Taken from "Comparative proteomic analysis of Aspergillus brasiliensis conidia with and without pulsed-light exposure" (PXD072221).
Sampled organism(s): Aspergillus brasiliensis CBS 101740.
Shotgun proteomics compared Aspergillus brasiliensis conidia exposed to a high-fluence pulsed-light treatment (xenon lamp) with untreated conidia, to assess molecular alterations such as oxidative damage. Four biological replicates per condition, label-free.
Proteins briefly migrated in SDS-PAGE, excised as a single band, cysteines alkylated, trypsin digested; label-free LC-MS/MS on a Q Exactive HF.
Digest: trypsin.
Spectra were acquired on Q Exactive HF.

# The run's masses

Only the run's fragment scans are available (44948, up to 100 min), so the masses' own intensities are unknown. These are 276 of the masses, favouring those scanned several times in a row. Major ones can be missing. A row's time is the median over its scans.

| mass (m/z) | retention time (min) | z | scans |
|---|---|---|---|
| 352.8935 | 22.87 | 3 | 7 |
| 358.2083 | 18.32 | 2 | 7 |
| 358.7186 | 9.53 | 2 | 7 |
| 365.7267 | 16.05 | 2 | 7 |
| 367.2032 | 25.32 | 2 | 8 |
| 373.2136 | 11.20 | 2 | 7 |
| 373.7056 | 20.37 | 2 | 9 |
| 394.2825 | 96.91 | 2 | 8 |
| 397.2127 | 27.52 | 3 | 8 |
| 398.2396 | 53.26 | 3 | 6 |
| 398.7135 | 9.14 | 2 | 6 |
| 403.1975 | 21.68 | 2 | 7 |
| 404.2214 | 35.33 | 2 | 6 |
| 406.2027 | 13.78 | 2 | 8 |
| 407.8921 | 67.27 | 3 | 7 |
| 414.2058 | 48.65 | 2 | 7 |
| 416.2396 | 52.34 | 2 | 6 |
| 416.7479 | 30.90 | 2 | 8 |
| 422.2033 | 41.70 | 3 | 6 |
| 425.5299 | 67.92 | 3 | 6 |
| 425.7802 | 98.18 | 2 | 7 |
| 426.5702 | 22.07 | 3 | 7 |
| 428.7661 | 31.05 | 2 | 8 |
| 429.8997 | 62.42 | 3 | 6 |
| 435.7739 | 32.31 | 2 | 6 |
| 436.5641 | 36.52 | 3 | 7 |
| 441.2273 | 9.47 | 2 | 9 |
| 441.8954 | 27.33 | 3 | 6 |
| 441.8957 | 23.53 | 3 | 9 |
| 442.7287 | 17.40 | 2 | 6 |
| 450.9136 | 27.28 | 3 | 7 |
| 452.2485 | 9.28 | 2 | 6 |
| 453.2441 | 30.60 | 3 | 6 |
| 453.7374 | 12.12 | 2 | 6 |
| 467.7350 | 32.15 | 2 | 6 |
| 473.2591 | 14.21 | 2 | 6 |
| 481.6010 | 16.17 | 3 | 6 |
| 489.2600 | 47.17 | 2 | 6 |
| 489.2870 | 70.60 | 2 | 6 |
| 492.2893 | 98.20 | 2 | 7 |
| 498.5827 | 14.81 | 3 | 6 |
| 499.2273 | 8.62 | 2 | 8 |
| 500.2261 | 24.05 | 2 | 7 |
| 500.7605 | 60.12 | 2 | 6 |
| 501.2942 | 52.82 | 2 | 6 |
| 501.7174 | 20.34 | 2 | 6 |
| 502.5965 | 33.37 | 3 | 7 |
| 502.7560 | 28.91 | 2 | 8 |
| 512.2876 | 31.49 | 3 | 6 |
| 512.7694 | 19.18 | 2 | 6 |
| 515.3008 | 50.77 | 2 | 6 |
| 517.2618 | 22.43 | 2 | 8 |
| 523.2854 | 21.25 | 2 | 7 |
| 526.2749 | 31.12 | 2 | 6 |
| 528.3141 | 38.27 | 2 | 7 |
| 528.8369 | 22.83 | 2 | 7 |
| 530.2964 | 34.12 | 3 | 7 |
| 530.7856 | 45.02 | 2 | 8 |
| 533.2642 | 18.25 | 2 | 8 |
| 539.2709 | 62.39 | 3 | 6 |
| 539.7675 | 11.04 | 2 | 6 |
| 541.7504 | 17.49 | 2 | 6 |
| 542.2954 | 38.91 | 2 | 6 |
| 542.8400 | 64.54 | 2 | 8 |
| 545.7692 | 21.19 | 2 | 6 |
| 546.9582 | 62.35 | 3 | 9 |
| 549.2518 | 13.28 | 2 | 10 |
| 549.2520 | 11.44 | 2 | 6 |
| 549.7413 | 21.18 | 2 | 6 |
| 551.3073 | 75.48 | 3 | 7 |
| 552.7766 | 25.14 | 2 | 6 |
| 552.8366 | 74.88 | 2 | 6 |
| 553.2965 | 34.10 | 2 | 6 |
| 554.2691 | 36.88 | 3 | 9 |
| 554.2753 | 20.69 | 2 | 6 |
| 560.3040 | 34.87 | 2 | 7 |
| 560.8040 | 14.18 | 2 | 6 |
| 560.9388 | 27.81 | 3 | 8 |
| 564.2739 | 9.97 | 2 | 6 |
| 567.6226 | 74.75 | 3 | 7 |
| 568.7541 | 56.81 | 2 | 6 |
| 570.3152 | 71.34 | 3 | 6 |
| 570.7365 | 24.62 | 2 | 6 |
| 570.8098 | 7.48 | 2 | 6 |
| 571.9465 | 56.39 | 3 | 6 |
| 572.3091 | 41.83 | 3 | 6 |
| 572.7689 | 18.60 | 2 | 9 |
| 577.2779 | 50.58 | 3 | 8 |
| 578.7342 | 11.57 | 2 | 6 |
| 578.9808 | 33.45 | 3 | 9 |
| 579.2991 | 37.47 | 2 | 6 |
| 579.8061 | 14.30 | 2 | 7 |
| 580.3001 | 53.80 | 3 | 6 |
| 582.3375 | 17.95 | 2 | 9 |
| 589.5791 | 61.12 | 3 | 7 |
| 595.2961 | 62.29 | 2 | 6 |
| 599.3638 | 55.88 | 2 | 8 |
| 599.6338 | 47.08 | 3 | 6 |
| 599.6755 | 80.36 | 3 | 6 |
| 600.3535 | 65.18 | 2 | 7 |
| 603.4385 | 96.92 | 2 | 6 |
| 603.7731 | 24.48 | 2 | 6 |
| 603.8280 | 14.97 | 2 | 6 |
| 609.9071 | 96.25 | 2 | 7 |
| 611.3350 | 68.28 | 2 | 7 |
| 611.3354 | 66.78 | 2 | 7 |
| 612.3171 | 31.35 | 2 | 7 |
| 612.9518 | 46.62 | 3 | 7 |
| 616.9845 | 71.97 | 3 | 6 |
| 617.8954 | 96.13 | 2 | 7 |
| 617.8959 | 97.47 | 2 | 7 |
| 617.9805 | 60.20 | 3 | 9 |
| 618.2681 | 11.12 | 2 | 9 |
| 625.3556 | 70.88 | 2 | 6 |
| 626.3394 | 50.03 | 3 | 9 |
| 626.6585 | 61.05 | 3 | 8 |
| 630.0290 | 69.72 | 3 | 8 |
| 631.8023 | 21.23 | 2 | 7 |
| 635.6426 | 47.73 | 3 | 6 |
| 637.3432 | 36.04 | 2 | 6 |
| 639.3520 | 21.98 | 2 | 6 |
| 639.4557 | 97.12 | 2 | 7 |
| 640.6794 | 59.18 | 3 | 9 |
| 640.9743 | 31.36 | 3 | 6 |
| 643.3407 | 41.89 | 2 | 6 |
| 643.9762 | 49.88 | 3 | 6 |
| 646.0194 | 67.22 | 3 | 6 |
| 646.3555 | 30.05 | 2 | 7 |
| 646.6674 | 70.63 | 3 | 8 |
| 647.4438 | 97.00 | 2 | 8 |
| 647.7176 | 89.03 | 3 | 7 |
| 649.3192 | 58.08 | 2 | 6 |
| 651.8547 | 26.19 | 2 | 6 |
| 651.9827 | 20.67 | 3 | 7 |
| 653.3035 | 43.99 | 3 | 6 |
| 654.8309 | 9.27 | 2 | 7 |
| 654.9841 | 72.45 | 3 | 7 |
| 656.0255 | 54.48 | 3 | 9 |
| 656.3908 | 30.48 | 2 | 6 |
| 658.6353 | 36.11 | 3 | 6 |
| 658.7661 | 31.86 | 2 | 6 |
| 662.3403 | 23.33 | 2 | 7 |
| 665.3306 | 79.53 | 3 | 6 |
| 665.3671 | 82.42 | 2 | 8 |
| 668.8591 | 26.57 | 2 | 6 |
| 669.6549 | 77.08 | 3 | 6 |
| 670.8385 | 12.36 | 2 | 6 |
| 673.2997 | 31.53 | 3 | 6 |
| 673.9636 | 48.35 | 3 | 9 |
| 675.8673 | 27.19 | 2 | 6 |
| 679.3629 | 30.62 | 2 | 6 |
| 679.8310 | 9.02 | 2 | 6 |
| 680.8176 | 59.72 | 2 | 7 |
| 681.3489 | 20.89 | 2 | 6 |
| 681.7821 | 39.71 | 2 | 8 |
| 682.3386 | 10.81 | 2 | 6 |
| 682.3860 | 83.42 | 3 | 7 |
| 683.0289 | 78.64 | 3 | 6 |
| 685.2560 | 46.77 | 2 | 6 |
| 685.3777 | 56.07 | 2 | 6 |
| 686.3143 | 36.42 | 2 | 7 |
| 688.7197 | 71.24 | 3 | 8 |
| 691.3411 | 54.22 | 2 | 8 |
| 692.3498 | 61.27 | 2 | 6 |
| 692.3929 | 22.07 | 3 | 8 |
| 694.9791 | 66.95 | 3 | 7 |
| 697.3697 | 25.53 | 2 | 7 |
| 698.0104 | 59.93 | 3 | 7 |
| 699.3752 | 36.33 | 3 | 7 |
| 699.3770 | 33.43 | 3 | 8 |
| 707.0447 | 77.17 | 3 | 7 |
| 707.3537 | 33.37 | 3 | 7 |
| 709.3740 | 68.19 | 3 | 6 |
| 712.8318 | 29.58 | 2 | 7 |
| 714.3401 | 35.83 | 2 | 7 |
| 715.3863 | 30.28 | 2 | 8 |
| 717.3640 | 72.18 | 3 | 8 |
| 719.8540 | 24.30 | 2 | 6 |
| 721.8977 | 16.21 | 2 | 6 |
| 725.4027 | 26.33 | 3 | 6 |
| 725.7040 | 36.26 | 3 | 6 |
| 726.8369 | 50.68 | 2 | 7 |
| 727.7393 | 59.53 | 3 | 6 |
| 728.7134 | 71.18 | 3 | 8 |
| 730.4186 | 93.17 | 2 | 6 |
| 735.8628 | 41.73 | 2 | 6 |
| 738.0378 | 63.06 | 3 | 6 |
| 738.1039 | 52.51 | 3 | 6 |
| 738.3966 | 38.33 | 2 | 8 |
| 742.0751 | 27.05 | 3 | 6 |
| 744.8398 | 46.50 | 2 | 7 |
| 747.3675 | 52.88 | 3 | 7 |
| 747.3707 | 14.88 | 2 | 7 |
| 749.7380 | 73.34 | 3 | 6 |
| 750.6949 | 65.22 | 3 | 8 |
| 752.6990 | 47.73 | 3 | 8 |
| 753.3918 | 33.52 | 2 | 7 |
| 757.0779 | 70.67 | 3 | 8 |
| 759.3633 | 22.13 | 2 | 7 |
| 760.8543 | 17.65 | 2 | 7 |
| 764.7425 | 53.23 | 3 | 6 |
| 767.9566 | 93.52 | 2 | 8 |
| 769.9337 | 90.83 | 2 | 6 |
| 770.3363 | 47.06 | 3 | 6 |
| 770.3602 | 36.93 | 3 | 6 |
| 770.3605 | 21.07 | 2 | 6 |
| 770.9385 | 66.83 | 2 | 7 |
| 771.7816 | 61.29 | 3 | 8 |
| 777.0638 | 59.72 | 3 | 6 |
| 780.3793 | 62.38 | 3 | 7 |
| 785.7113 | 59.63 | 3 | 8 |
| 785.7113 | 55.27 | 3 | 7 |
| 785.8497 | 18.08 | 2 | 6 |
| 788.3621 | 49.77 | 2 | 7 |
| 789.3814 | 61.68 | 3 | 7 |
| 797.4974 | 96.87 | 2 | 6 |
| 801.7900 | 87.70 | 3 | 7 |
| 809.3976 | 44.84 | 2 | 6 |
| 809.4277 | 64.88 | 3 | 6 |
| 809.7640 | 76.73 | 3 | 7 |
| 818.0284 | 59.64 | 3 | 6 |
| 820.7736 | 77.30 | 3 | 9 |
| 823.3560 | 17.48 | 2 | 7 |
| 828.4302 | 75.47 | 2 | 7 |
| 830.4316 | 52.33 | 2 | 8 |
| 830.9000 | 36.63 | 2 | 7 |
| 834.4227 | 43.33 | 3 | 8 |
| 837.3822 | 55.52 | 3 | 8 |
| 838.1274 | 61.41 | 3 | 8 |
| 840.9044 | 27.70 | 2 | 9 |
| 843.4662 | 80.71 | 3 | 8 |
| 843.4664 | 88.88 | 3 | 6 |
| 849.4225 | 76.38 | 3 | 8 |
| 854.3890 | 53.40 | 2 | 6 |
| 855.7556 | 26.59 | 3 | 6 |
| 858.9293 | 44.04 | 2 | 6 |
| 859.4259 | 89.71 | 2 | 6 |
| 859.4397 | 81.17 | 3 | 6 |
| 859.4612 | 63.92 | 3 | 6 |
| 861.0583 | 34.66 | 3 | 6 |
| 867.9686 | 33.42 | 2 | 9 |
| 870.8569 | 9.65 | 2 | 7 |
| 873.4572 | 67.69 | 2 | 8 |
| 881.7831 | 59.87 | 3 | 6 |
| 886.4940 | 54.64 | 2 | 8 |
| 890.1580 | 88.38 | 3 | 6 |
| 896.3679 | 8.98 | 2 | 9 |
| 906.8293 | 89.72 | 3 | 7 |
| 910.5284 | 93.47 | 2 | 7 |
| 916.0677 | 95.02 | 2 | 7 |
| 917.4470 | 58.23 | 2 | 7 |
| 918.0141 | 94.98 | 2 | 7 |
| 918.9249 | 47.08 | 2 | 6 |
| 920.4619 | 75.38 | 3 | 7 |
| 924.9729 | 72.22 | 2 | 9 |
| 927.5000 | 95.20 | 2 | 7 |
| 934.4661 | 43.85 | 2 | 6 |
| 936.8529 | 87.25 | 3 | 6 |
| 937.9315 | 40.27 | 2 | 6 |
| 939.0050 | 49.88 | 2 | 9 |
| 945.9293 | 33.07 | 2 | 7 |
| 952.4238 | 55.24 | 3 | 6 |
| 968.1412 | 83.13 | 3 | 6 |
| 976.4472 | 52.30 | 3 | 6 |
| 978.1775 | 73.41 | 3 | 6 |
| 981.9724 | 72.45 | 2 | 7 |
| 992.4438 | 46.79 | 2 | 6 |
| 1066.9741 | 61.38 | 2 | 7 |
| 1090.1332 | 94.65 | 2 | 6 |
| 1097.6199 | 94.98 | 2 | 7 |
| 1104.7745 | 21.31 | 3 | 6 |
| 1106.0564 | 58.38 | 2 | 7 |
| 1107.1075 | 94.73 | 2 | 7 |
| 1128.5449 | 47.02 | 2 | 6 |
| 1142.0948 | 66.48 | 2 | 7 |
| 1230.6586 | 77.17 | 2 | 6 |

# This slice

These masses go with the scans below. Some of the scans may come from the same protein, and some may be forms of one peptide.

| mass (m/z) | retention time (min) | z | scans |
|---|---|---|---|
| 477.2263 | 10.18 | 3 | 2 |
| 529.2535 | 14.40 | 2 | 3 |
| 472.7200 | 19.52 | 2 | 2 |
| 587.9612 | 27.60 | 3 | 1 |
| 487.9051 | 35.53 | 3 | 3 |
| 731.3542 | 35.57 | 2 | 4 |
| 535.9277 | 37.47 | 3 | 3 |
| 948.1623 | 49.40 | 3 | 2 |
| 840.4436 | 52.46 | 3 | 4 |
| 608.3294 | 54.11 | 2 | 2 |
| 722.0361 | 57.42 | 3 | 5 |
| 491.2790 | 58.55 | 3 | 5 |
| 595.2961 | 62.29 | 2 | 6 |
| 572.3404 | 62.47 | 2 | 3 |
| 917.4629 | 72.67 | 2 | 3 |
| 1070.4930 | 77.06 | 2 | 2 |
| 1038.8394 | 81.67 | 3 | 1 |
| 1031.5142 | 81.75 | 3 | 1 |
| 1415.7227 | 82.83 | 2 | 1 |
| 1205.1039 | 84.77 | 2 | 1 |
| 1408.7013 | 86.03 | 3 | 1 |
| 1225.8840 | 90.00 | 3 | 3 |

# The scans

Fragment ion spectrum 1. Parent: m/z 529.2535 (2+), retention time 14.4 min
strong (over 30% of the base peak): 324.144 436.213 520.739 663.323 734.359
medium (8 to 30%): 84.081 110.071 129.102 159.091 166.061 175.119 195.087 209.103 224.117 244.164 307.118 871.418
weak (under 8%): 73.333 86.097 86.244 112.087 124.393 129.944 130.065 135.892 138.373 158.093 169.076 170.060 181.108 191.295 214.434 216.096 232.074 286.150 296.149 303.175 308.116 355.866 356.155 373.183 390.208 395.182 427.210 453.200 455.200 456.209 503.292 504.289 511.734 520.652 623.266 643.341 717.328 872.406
Ions assigned:
86.097	immonium L/I
110.071	immonium H
112.087	immonium R-NH3
158.093	y1-NH3
159.091	immonium W
175.119	y1
181.108	internal HA-CO
209.103	internal HA
216.096	internal SQ
232.074	internal AC[+57.0215]
286.150	y2-NH3
296.149	a2
303.175	y2
324.144	b2
373.183	y3-NH3
390.208	y3
395.182	b3
427.210	y7-H2O²⁺
436.213	y7²⁺
503.292	y4
520.739	prec-NH3²⁺
663.323	y5
717.328	y6-NH3
734.359	y6
871.418	y7
Best hit: WHAC[+57.0215]ISQR
P(correct): 0.99

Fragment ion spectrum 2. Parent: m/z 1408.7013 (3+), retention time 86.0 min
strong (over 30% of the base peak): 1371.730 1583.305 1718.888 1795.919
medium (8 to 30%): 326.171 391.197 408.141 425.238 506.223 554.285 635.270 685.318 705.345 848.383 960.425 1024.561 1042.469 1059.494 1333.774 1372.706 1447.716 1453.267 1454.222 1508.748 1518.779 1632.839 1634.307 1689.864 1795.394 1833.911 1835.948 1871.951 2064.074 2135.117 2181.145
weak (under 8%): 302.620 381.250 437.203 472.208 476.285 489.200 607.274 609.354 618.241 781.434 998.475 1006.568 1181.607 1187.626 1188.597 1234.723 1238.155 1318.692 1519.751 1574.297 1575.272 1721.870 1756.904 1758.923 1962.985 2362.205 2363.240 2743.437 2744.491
Ions assigned:
326.171	internal PDL
381.250	internal PGII
391.197	b3
408.141	internal YDE
425.238	internal PDLV
476.285	y4
489.200	b4-NH3
506.223	b4
554.285	internal PDLVE
607.274	a5
618.241	b5-NH3
635.270	b5
685.318	internal PDLVEM
705.345	y13²⁺
960.425	b8
998.475	y8
1042.469	b9-NH3
1059.494	b9
1181.607	y22²⁺
1238.155	y23²⁺
1371.730	y26²⁺
1447.716	b26-H2O²⁺
1453.267	y27²⁺
1508.748	y14
1518.779	y28²⁺
1519.751	b28-H2O²⁺
1574.297	y29-H2O²⁺
1583.305	y29²⁺
1632.839	y30²⁺
1718.888	y16
1795.394	y33²⁺
1833.911	y17
2362.205	y22
Best hit: NLYDEPDLVEMYPGIIVEATKDPIVPGSGLC[+57.0215]TNFTISR
P(correct): 0.90

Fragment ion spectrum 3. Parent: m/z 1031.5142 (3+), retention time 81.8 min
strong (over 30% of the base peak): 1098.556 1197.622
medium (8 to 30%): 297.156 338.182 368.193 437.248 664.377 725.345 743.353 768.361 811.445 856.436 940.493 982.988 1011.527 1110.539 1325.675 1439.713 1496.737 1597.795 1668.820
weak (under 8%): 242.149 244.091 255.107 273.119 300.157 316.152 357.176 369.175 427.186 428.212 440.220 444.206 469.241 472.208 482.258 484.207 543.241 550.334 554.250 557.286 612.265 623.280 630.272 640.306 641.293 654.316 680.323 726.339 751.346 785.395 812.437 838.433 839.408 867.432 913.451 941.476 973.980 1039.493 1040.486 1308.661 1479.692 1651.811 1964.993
Ions assigned:
242.149	internal IQ
244.091	internal QD
255.107	internal TGN-H2O
273.119	internal TGN
297.156	internal PAQ
300.157	b3
316.152	internal DSL
338.182	y2
357.176	internal DIQ
368.193	internal APAQ
428.212	b4
437.248	y3
444.206	internal IQDS
469.241	internal PAQAT
543.241	b5
550.334	y4
612.265	b6-H2O
630.272	b6
664.377	y5
725.345	b7-H2O
726.339	b7-NH3
743.353	b7
811.445	y6
838.433	b8-H2O
839.408	b8-NH3
856.436	b8
913.451	b9
940.493	y7
973.980	y18-H2O²⁺
982.988	y18²⁺
1011.527	y8
1039.493	b11-H2O
1040.486	b11-NH3
1098.556	y9
1110.539	b12-H2O
1197.622	y10
1308.661	y11-NH3
1325.675	y11
1439.713	y12
1496.737	y13
1597.795	y14
1651.811	y15-NH3
1668.820	y15
1964.993	y18
Best hit: ADIQDSLLGGSAPAQATGNQVSAEFNLVYR
P(correct): 0.99

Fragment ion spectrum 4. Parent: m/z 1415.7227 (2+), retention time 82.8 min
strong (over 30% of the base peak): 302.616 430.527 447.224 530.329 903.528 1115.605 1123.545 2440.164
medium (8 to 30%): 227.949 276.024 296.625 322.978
Ions assigned:
447.224	internal FDLA
530.329	y5
903.528	y8
1115.605	y10
Best hit: FFDLAPYKTFEEINPDPYIAAQLK
P(correct): 0.60

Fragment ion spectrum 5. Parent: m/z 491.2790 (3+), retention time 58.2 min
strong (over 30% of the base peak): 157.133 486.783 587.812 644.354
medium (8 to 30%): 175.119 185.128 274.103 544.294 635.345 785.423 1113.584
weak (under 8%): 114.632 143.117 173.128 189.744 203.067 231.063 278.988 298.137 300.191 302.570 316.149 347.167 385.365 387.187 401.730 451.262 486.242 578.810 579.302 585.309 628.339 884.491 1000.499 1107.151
Ions assigned:
157.133	a2
175.119	y1
185.128	b2
203.067	internal SD
274.103	internal SDA
298.137	internal LSD-H2O
300.191	internal VSL
316.149	internal LSD
347.167	y3
387.187	internal LSDA
401.730	y7²⁺
451.262	y8²⁺
486.242	y4-NH3
486.783	y9²⁺
544.294	y10²⁺
578.810	y11-H2O²⁺
579.302	y11-NH3²⁺
585.309	y5-NH3
587.812	y11²⁺
635.345	y12-H2O²⁺
644.354	y12²⁺
785.423	y7-NH3
884.491	y8-NH3
Best hit: AILSDAVSLVRGDR
P(correct): 0.99

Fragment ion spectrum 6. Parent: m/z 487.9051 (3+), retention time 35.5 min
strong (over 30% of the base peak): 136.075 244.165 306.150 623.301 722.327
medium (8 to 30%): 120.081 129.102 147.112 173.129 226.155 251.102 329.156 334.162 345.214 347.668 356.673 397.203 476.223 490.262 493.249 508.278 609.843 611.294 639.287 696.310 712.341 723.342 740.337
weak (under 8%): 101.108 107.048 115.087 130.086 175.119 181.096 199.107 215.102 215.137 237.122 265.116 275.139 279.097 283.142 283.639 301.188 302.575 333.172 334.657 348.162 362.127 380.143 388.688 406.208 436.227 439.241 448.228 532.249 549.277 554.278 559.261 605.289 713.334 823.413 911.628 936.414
Ions assigned:
101.108	immonium K
120.081	immonium F
129.102	y1-H2O
130.086	y1-NH3
136.075	immonium Y
147.112	y1
181.096	internal TP-H2O
199.107	internal TP
215.102	internal VD
226.155	y2-H2O
237.122	internal YT-CO
244.165	y2
251.102	internal DY-CO
265.116	internal YT
279.097	internal DY
329.156	b3
345.214	y3
380.143	internal DYT
448.228	a4
476.223	b4
490.262	y4-H2O
508.278	y4
559.261	b9²⁺
605.289	y5-H2O
611.294	a5
623.301	y5
639.287	b5
712.341	a6
722.327	b6-H2O
740.337	b6
823.413	y7
936.414	b8-H2O
Best hit: GDRFYTVDYTPK
P(correct): 0.99

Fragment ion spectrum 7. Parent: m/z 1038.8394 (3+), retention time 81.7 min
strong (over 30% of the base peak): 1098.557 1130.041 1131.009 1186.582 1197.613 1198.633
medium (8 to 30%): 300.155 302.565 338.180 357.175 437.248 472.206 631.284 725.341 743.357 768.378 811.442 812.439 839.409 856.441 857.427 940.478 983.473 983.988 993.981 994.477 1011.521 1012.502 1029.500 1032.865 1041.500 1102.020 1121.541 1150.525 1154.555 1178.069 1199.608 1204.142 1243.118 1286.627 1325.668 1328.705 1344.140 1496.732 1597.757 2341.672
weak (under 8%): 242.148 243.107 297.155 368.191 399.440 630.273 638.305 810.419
Ions assigned: -
Best hit: no peptide assigned

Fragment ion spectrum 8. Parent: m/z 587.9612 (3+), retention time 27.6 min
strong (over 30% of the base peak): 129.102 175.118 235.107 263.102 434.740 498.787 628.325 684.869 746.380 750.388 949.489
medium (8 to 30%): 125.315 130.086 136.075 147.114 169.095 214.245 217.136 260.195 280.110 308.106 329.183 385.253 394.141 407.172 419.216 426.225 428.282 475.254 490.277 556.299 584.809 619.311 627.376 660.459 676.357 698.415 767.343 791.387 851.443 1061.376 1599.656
Ions assigned:
175.118	y1
235.107	a2
263.102	b2
394.141	b3
426.225	y8-NH3²⁺
434.740	y8²⁺
490.277	y9-NH3²⁺
498.787	y9²⁺
556.299	y10²⁺
584.809	y11²⁺
628.325	y12²⁺
676.357	y13-NH3²⁺
684.869	y13²⁺
750.388	y14²⁺
851.443	y8-NH3
Best hit: DFMLSGDKPPNAASRR
P(correct): 0.99

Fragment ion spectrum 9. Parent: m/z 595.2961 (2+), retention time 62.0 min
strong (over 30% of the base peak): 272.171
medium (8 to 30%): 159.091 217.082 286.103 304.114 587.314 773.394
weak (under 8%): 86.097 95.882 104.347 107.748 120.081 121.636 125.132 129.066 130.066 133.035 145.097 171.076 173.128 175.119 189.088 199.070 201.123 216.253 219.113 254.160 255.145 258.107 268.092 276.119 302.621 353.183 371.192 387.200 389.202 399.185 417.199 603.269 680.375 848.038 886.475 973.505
Ions assigned:
86.097	immonium L/I
159.091	immonium W
173.128	internal SL-CO
175.119	y1
189.088	a2
199.070	b2-H2O
201.123	internal SL
217.082	b2
254.160	y2-H2O
255.145	y2-NH3
272.171	y2
276.119	a3
286.103	b3-H2O
304.114	b3
387.200	y3
389.202	a4
399.185	b4-H2O
417.199	b4
587.314	y5
603.269	b5
773.394	y6
886.475	y7
973.505	y8
Best hit: TDSLWSLDPR
P(correct): 0.99

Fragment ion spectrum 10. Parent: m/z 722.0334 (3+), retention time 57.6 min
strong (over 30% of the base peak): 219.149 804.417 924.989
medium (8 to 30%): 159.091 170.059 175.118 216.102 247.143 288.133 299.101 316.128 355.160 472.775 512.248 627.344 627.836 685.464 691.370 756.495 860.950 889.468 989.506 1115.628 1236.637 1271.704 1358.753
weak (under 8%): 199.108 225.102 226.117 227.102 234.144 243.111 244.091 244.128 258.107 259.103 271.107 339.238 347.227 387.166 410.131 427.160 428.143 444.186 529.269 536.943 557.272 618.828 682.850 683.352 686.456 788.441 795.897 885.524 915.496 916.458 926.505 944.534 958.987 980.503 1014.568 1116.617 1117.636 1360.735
Ions assigned:
159.091	immonium W
175.118	y1
199.108	internal PE-CO
226.117	internal QP
227.102	internal PE
258.107	internal EQ
288.133	a2
316.128	b2
355.160	internal PEQ
387.166	b3
444.186	b4
472.775	y8²⁺
557.272	b5
618.828	y11-NH3²⁺
627.344	y11²⁺
682.850	y12-NH3²⁺
683.352	y12-NH3²⁺ iso1
691.370	y12²⁺
788.441	y7
795.897	y14-NH3²⁺
804.417	y14²⁺
860.950	y15²⁺
889.468	y16²⁺
924.989	y17²⁺
944.534	y8
980.503	y18-H2O²⁺
989.506	y18²⁺
1236.637	y11-NH3
Best hit: WEAGLPEQPPDRPFAGLQR
P(correct): 0.99

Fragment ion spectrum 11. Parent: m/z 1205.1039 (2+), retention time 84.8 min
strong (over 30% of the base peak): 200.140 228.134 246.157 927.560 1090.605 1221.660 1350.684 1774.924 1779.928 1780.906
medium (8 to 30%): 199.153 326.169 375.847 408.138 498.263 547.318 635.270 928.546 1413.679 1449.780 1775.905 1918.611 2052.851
Ions assigned:
200.140	a2
228.134	b2
547.318	y5
635.270	b5
927.560	y9
1090.605	y10
1221.660	y11
1350.684	y12
1449.780	y13
1774.924	y16
Best hit: NLYDEPDLVEMYPGIIVEATK
P(correct): 0.90

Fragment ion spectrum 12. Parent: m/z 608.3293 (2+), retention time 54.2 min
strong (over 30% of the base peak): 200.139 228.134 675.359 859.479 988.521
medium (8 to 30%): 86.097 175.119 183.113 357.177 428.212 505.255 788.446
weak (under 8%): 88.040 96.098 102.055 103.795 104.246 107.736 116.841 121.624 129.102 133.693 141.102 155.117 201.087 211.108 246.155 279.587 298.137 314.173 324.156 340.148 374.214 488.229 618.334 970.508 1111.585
Ions assigned:
86.097	immonium L/I
102.055	immonium E
175.119	y1
200.139	a2
201.087	internal EA
211.108	b2-NH3
228.134	b2
246.155	y2
314.173	internal IEA
340.148	b3-NH3
357.177	b3
374.214	y3
428.212	b4
488.229	y4-NH3
505.255	y4
618.334	y5
675.359	y6
788.446	y7
859.479	y8
970.508	b9
988.521	y9
Best hit: NIEALGIMQAR
P(correct): 0.99

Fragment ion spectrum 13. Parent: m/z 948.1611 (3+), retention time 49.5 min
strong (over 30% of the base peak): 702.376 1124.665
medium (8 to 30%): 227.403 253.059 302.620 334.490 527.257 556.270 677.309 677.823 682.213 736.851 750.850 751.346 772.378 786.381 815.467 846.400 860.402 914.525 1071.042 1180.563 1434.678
Ions assigned:
556.270	internal PSENK
702.376	y6
786.381	b14²⁺
815.467	y7
914.525	y8
1071.042	b19²⁺
1124.665	y10
1434.678	b13
Best hit: AFPNHFKGDSVYAHFPLVIPSENKK
P(correct): 0.90

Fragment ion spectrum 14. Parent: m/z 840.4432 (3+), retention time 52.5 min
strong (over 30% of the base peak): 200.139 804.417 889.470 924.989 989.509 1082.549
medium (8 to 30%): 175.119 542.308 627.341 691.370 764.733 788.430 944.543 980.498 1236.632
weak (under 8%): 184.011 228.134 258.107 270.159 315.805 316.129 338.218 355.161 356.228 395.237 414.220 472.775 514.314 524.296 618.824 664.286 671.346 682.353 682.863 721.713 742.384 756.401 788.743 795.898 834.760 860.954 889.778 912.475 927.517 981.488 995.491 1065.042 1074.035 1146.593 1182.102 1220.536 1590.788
Against scan 10, the neutral mass is about 355.23 Da heavier. Shared peaks include scan 10's y8²⁺, y11²⁺, y12²⁺, y14²⁺, y15²⁺, y16²⁺, y17²⁺ and y18²⁺. Shifted by that mass: that scan's b2 to 671.346 (b6 here), b3 to 742.384 (b7 here).
Ions assigned:
175.119	y1
200.139	a3
228.134	b3
258.107	internal EQ
316.129	internal WE
338.218	b4-H2O
355.161	internal PEQ
356.228	b4
472.775	y8²⁺
514.314	a5
524.296	b5-H2O
542.308	b5
618.824	y11-NH3²⁺
627.341	y11²⁺
671.346	b6
682.353	b13²⁺
682.863	y12-NH3²⁺
691.370	y12²⁺
742.384	b7
764.733	y20³⁺
795.898	y14-NH3²⁺
804.417	y14²⁺
834.760	prec-NH3³⁺
860.954	y15²⁺
889.470	y16²⁺
924.989	y17²⁺
927.517	y8-NH3
944.543	y8
980.498	y18-H2O²⁺
989.509	y18²⁺
1074.035	y19-NH3²⁺
1082.549	y19²⁺
1146.593	y20²⁺
1590.788	y14-NH3
Best hit: GVAKWEAGLPEQPPDRPFAGLQR
P(correct): 0.99

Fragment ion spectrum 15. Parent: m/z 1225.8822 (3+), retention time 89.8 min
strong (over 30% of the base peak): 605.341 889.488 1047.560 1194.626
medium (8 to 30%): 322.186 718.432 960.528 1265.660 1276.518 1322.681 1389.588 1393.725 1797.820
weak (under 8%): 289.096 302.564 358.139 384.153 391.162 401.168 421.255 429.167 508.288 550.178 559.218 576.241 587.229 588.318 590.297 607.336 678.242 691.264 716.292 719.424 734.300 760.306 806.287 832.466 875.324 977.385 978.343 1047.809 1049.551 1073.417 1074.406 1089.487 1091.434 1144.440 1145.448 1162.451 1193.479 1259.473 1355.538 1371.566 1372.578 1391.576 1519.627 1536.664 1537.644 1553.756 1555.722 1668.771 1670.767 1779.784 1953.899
Ions assigned:
289.096	internal C[+57.0215]AG
322.186	y2
358.139	b4
391.162	internal DGAF
401.168	internal DGDL
421.255	y3
429.167	b5
508.288	y4
559.218	b6-NH3
576.241	b6
588.318	y5-NH3
605.341	y5
691.264	b7
718.432	y6
806.287	b8
832.466	y7
889.488	y8
960.528	y9
978.343	b10
1047.560	y10
1073.417	b11-H2O
1074.406	b11-NH3
1091.434	b11
1144.440	b12-H2O
1145.448	b12-NH3
1162.451	b12
1194.626	y11
1259.473	b13-NH3
1265.660	y12
1276.518	b13
1322.681	y13
1371.566	b14-H2O
1372.578	b14-NH3
1389.588	b14
1393.725	y14
1519.627	b15-NH3
1536.664	b15
1553.756	y15
1668.771	y16
1779.784	y17-H2O
1797.820	y17
1953.899	y19
Best hit: NADGAFDDGDLANIFADGVEDC[+57.0215]AGAFSAGNIPSVFR
P(correct): 0.99

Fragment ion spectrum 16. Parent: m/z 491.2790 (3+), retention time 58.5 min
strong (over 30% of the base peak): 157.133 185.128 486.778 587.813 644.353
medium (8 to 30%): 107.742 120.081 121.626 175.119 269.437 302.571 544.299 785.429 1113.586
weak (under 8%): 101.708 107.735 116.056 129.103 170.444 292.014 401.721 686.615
The same precursor as scan 5 and at about the same time. Shared peaks include scan 5's b2, y1, y9²⁺, y10²⁺, y11²⁺ and y12²⁺.
Ions assigned:
157.133	a2
175.119	y1
185.128	b2
486.778	y9²⁺
544.299	y10²⁺
587.813	y11²⁺
644.353	y12²⁺
785.429	y7-NH3
Best hit: AILSDAVSLVRGDR
P(correct): 0.90

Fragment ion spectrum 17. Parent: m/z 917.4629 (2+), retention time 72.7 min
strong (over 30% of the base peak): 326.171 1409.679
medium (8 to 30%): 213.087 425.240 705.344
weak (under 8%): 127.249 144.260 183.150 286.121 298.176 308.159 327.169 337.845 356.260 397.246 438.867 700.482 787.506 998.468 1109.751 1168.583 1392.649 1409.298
Ions assigned:
213.087	b2
298.176	a3
308.159	b3-H2O
326.171	b3
397.246	a4
425.240	b4
705.344	y13²⁺
998.468	y8
1168.583	y10
1392.649	y13-NH3
1409.679	y13
Best hit: DPIVPGSGLC[+57.0215]TNFTISR
P(correct): 0.90

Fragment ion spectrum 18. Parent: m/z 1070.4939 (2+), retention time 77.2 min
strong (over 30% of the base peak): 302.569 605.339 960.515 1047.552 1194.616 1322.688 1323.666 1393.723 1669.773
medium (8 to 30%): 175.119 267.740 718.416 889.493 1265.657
Against scan 15, this peptide measures about 1535.65 Da lighter. Recurring here: scan 15's y6, y8, y9, y10, y11, y12, y13 and y14.
Ions assigned:
175.119	y1
605.339	y5
718.416	y6
889.493	y8
960.515	y9
1047.552	y10
1194.616	y11
1265.657	y12
1322.688	y13
1393.723	y14
Best hit: ADGVEDC[+57.0215]AGAFSAGNIPSVFR
P(correct): 0.99

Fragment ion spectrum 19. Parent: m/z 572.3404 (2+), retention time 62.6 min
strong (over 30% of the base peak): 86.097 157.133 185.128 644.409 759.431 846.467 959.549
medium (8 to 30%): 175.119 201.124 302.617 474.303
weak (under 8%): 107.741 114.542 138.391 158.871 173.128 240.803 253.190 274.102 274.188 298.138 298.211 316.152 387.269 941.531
Ions assigned:
86.097	immonium L/I
157.133	a2
173.128	internal LS-CO
175.119	y1
185.128	b2
201.124	internal LS
274.102	internal SDA
274.188	y2
298.138	internal LSD-H2O
298.211	b3
316.152	internal LSD
387.269	y3
474.303	y4
644.409	y6
759.431	y7
846.467	y8
941.531	y9-H2O
959.549	y9
Best hit: AILSDAVSLVR
P(correct): 0.99

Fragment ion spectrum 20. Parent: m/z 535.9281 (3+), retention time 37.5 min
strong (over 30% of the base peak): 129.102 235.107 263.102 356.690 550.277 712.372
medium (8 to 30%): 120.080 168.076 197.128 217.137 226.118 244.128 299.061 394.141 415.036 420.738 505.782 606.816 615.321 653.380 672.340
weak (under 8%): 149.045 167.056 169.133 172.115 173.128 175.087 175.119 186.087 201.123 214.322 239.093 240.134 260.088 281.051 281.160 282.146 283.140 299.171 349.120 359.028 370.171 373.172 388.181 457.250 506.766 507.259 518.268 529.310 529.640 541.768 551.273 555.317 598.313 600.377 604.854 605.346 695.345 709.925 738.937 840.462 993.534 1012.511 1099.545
Compared with scan 8, the neutral mass is about 156.10 Da lighter. Shared peaks include scan 8's b2, b3 and y1. Moved by the same mass, divided by the ion's charge: that scan's y8²⁺ to 356.690 (y7²⁺ here), y9²⁺ to 420.738 (y8²⁺ here), y11²⁺ to 506.766 (y10²⁺ here), y12²⁺ to 550.277 (y11²⁺ here), y13²⁺ to 606.816 (y12²⁺ here).
Ions assigned:
120.080	immonium F
173.128	internal LS-CO
175.119	y1
186.087	internal NA
201.123	internal LS
235.107	a2
244.128	internal DK
260.088	internal SGD
263.102	b2
283.140	internal PNA
356.690	y7²⁺
373.172	internal LSGD
388.181	internal SGDK
394.141	b3
420.738	y8²⁺
506.766	y10²⁺
518.268	y5
541.768	y11-NH3²⁺
550.277	y11²⁺
606.816	y12²⁺
615.321	y6
672.340	y13²⁺
695.345	y7-NH3
712.372	y7
840.462	y8
1012.511	y10
1099.545	y11
Best hit: DFMLSGDKPPNAASR
P(correct): 0.99

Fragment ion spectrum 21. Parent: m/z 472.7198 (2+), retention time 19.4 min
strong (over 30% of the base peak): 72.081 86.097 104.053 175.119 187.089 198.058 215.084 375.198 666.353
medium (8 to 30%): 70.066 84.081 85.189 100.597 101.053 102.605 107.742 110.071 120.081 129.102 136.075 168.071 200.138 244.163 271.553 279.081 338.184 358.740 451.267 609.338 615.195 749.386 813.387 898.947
Ions assigned:
86.097	immonium L/I
104.053	immonium M
136.075	immonium Y
175.119	y1
215.084	b2-CH4SO
279.081	b2
338.184	y2
451.267	y3
609.338	y5
666.353	y6
813.387	y7
Best hit: MM[+15.9949]GSALYR
P(correct): 0.85
Other possibilities: M[+15.9949]MGSALYR 0.15

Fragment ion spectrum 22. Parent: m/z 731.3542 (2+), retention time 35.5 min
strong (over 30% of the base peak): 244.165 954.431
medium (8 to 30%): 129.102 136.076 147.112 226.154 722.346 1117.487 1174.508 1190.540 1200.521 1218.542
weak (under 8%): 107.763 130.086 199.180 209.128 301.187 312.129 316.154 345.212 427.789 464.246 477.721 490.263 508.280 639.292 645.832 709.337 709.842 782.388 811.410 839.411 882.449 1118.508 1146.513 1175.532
The same neutral mass as scan 6, at another charge and at about the same time. Recurring here: that scan's b5, y1, y2, y3 and y4.
Ions assigned:
129.102	y1-H2O
130.086	y1-NH3
136.076	immonium Y
147.112	y1
226.154	y2-H2O
244.165	y2
312.129	b3-NH3
345.212	y3
477.721	b8²⁺
490.263	y4-H2O
508.280	y4
639.292	b5
722.346	prec-H2O²⁺
811.410	a7
839.411	b7
954.431	b8
1117.487	b9
1190.540	a10
1200.521	b10-H2O
1218.542	b10
Best hit: GDRFYTVDYTPK
P(correct): 0.99

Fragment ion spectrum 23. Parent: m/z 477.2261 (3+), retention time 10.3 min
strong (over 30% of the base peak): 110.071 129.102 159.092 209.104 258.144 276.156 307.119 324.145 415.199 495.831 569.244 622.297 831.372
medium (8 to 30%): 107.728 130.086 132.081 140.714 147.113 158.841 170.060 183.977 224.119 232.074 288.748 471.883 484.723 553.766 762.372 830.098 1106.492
Relative to scan 1, the neutral mass is about 372.16 Da heavier. The peaks in common include scan 1's b2. Moved by the same mass, divided by the ion's charge: scan 1's y3 to 762.372 (y6 here), y7²⁺ to 622.297 (y10²⁺ here).
Ions assigned:
110.071	immonium H
129.102	y1-H2O
130.086	y1-NH3
147.113	y1
159.092	immonium W
209.104	internal HA
232.074	internal AC[+57.0215]
258.144	y2-H2O
276.156	y2
324.145	b2
415.199	y10³⁺
553.766	y9²⁺
569.244	b9-NH3²⁺
622.297	y10²⁺
762.372	y6
Best hit: WHAC[+57.0215]ISQRDEK
P(correct): 0.99

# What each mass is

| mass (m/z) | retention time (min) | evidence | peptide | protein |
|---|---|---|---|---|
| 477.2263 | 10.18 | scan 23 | WHAC[+57.0215]ISQRDEK | linoleate 8R-lipoxygenase (A0A1L9UH05) |
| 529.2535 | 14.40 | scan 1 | WHAC[+57.0215]ISQR | linoleate 8R-lipoxygenase (A0A1L9UH05) |
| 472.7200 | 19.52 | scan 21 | MM[+15.9949]GSALYR (site uncertain) | linoleate 8R-lipoxygenase (A0A1L9UH05) |
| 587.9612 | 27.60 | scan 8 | DFMLSGDKPPNAASRR | linoleate 8R-lipoxygenase (A0A1L9UH05) |
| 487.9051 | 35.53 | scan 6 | GDRFYTVDYTPK | linoleate 8R-lipoxygenase (A0A1L9UH05) |
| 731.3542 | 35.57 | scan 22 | GDRFYTVDYTPK | linoleate 8R-lipoxygenase (A0A1L9UH05) |
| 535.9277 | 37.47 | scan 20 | DFMLSGDKPPNAASR | linoleate 8R-lipoxygenase (A0A1L9UH05) |
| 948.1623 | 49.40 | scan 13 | AFPNHFKGDSVYAHFPLVIPSENKK | linoleate 8R-lipoxygenase (A0A1L9UH05) |
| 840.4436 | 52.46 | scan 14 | GVAKWEAGLPEQPPDRPFAGLQR | linoleate 8R-lipoxygenase (A0A1L9UH05) |
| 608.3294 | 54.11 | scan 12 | NIEALGIMQAR | linoleate 8R-lipoxygenase (A0A1L9UH05) |
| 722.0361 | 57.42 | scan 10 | WEAGLPEQPPDRPFAGLQR | linoleate 8R-lipoxygenase (A0A1L9UH05) |
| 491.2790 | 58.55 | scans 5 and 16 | AILSDAVSLVRGDR | linoleate 8R-lipoxygenase (A0A1L9UH05) |
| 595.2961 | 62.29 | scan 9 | TDSLWSLDPR | linoleate 8R-lipoxygenase (A0A1L9UH05) |
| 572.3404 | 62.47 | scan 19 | AILSDAVSLVR | linoleate 8R-lipoxygenase (A0A1L9UH05) |
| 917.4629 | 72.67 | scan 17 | DPIVPGSGLC[+57.0215]TNFTISR | linoleate 8R-lipoxygenase (A0A1L9UH05) |
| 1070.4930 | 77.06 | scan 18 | ADGVEDC[+57.0215]AGAFSAGNIPSVFR | linoleate 8R-lipoxygenase (A0A1L9UH05) |
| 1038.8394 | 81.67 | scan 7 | unknown | - |
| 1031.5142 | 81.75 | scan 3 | ADIQDSLLGGSAPAQATGNQVSAEFNLVYR | linoleate 8R-lipoxygenase (A0A1L9UH05) |
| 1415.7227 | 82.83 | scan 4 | FFDLAPYKTFEEINPDPYIAAQLK (uncertain) | linoleate 8R-lipoxygenase (A0A1L9UH05), if the peptide is right |
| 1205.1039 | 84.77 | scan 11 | NLYDEPDLVEMYPGIIVEATK | linoleate 8R-lipoxygenase (A0A1L9UH05) |
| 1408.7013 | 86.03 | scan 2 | NLYDEPDLVEMYPGIIVEATKDPIVPGSGLC[+57.0215]TNFTISR | linoleate 8R-lipoxygenase (A0A1L9UH05) |
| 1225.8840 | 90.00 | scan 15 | NADGAFDDGDLANIFADGVEDC[+57.0215]AGAFSAGNIPSVFR | linoleate 8R-lipoxygenase (A0A1L9UH05) |

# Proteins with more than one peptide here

- Scans 1, 2, 3, 5, 6, 8, 9, 10, 11, 12, 13, 14, 15, 16, 17, 18, 19, 20, 21, 22 and 23: 19 peptides of linoleate 8R-lipoxygenase (ASPBRDRAFT_127895, A0A1L9UH05). These scans cover residues 337-387, 413-482, 519-579, 608-632 and 695-718 of its 1081 residues. Scan 4 may belong here too.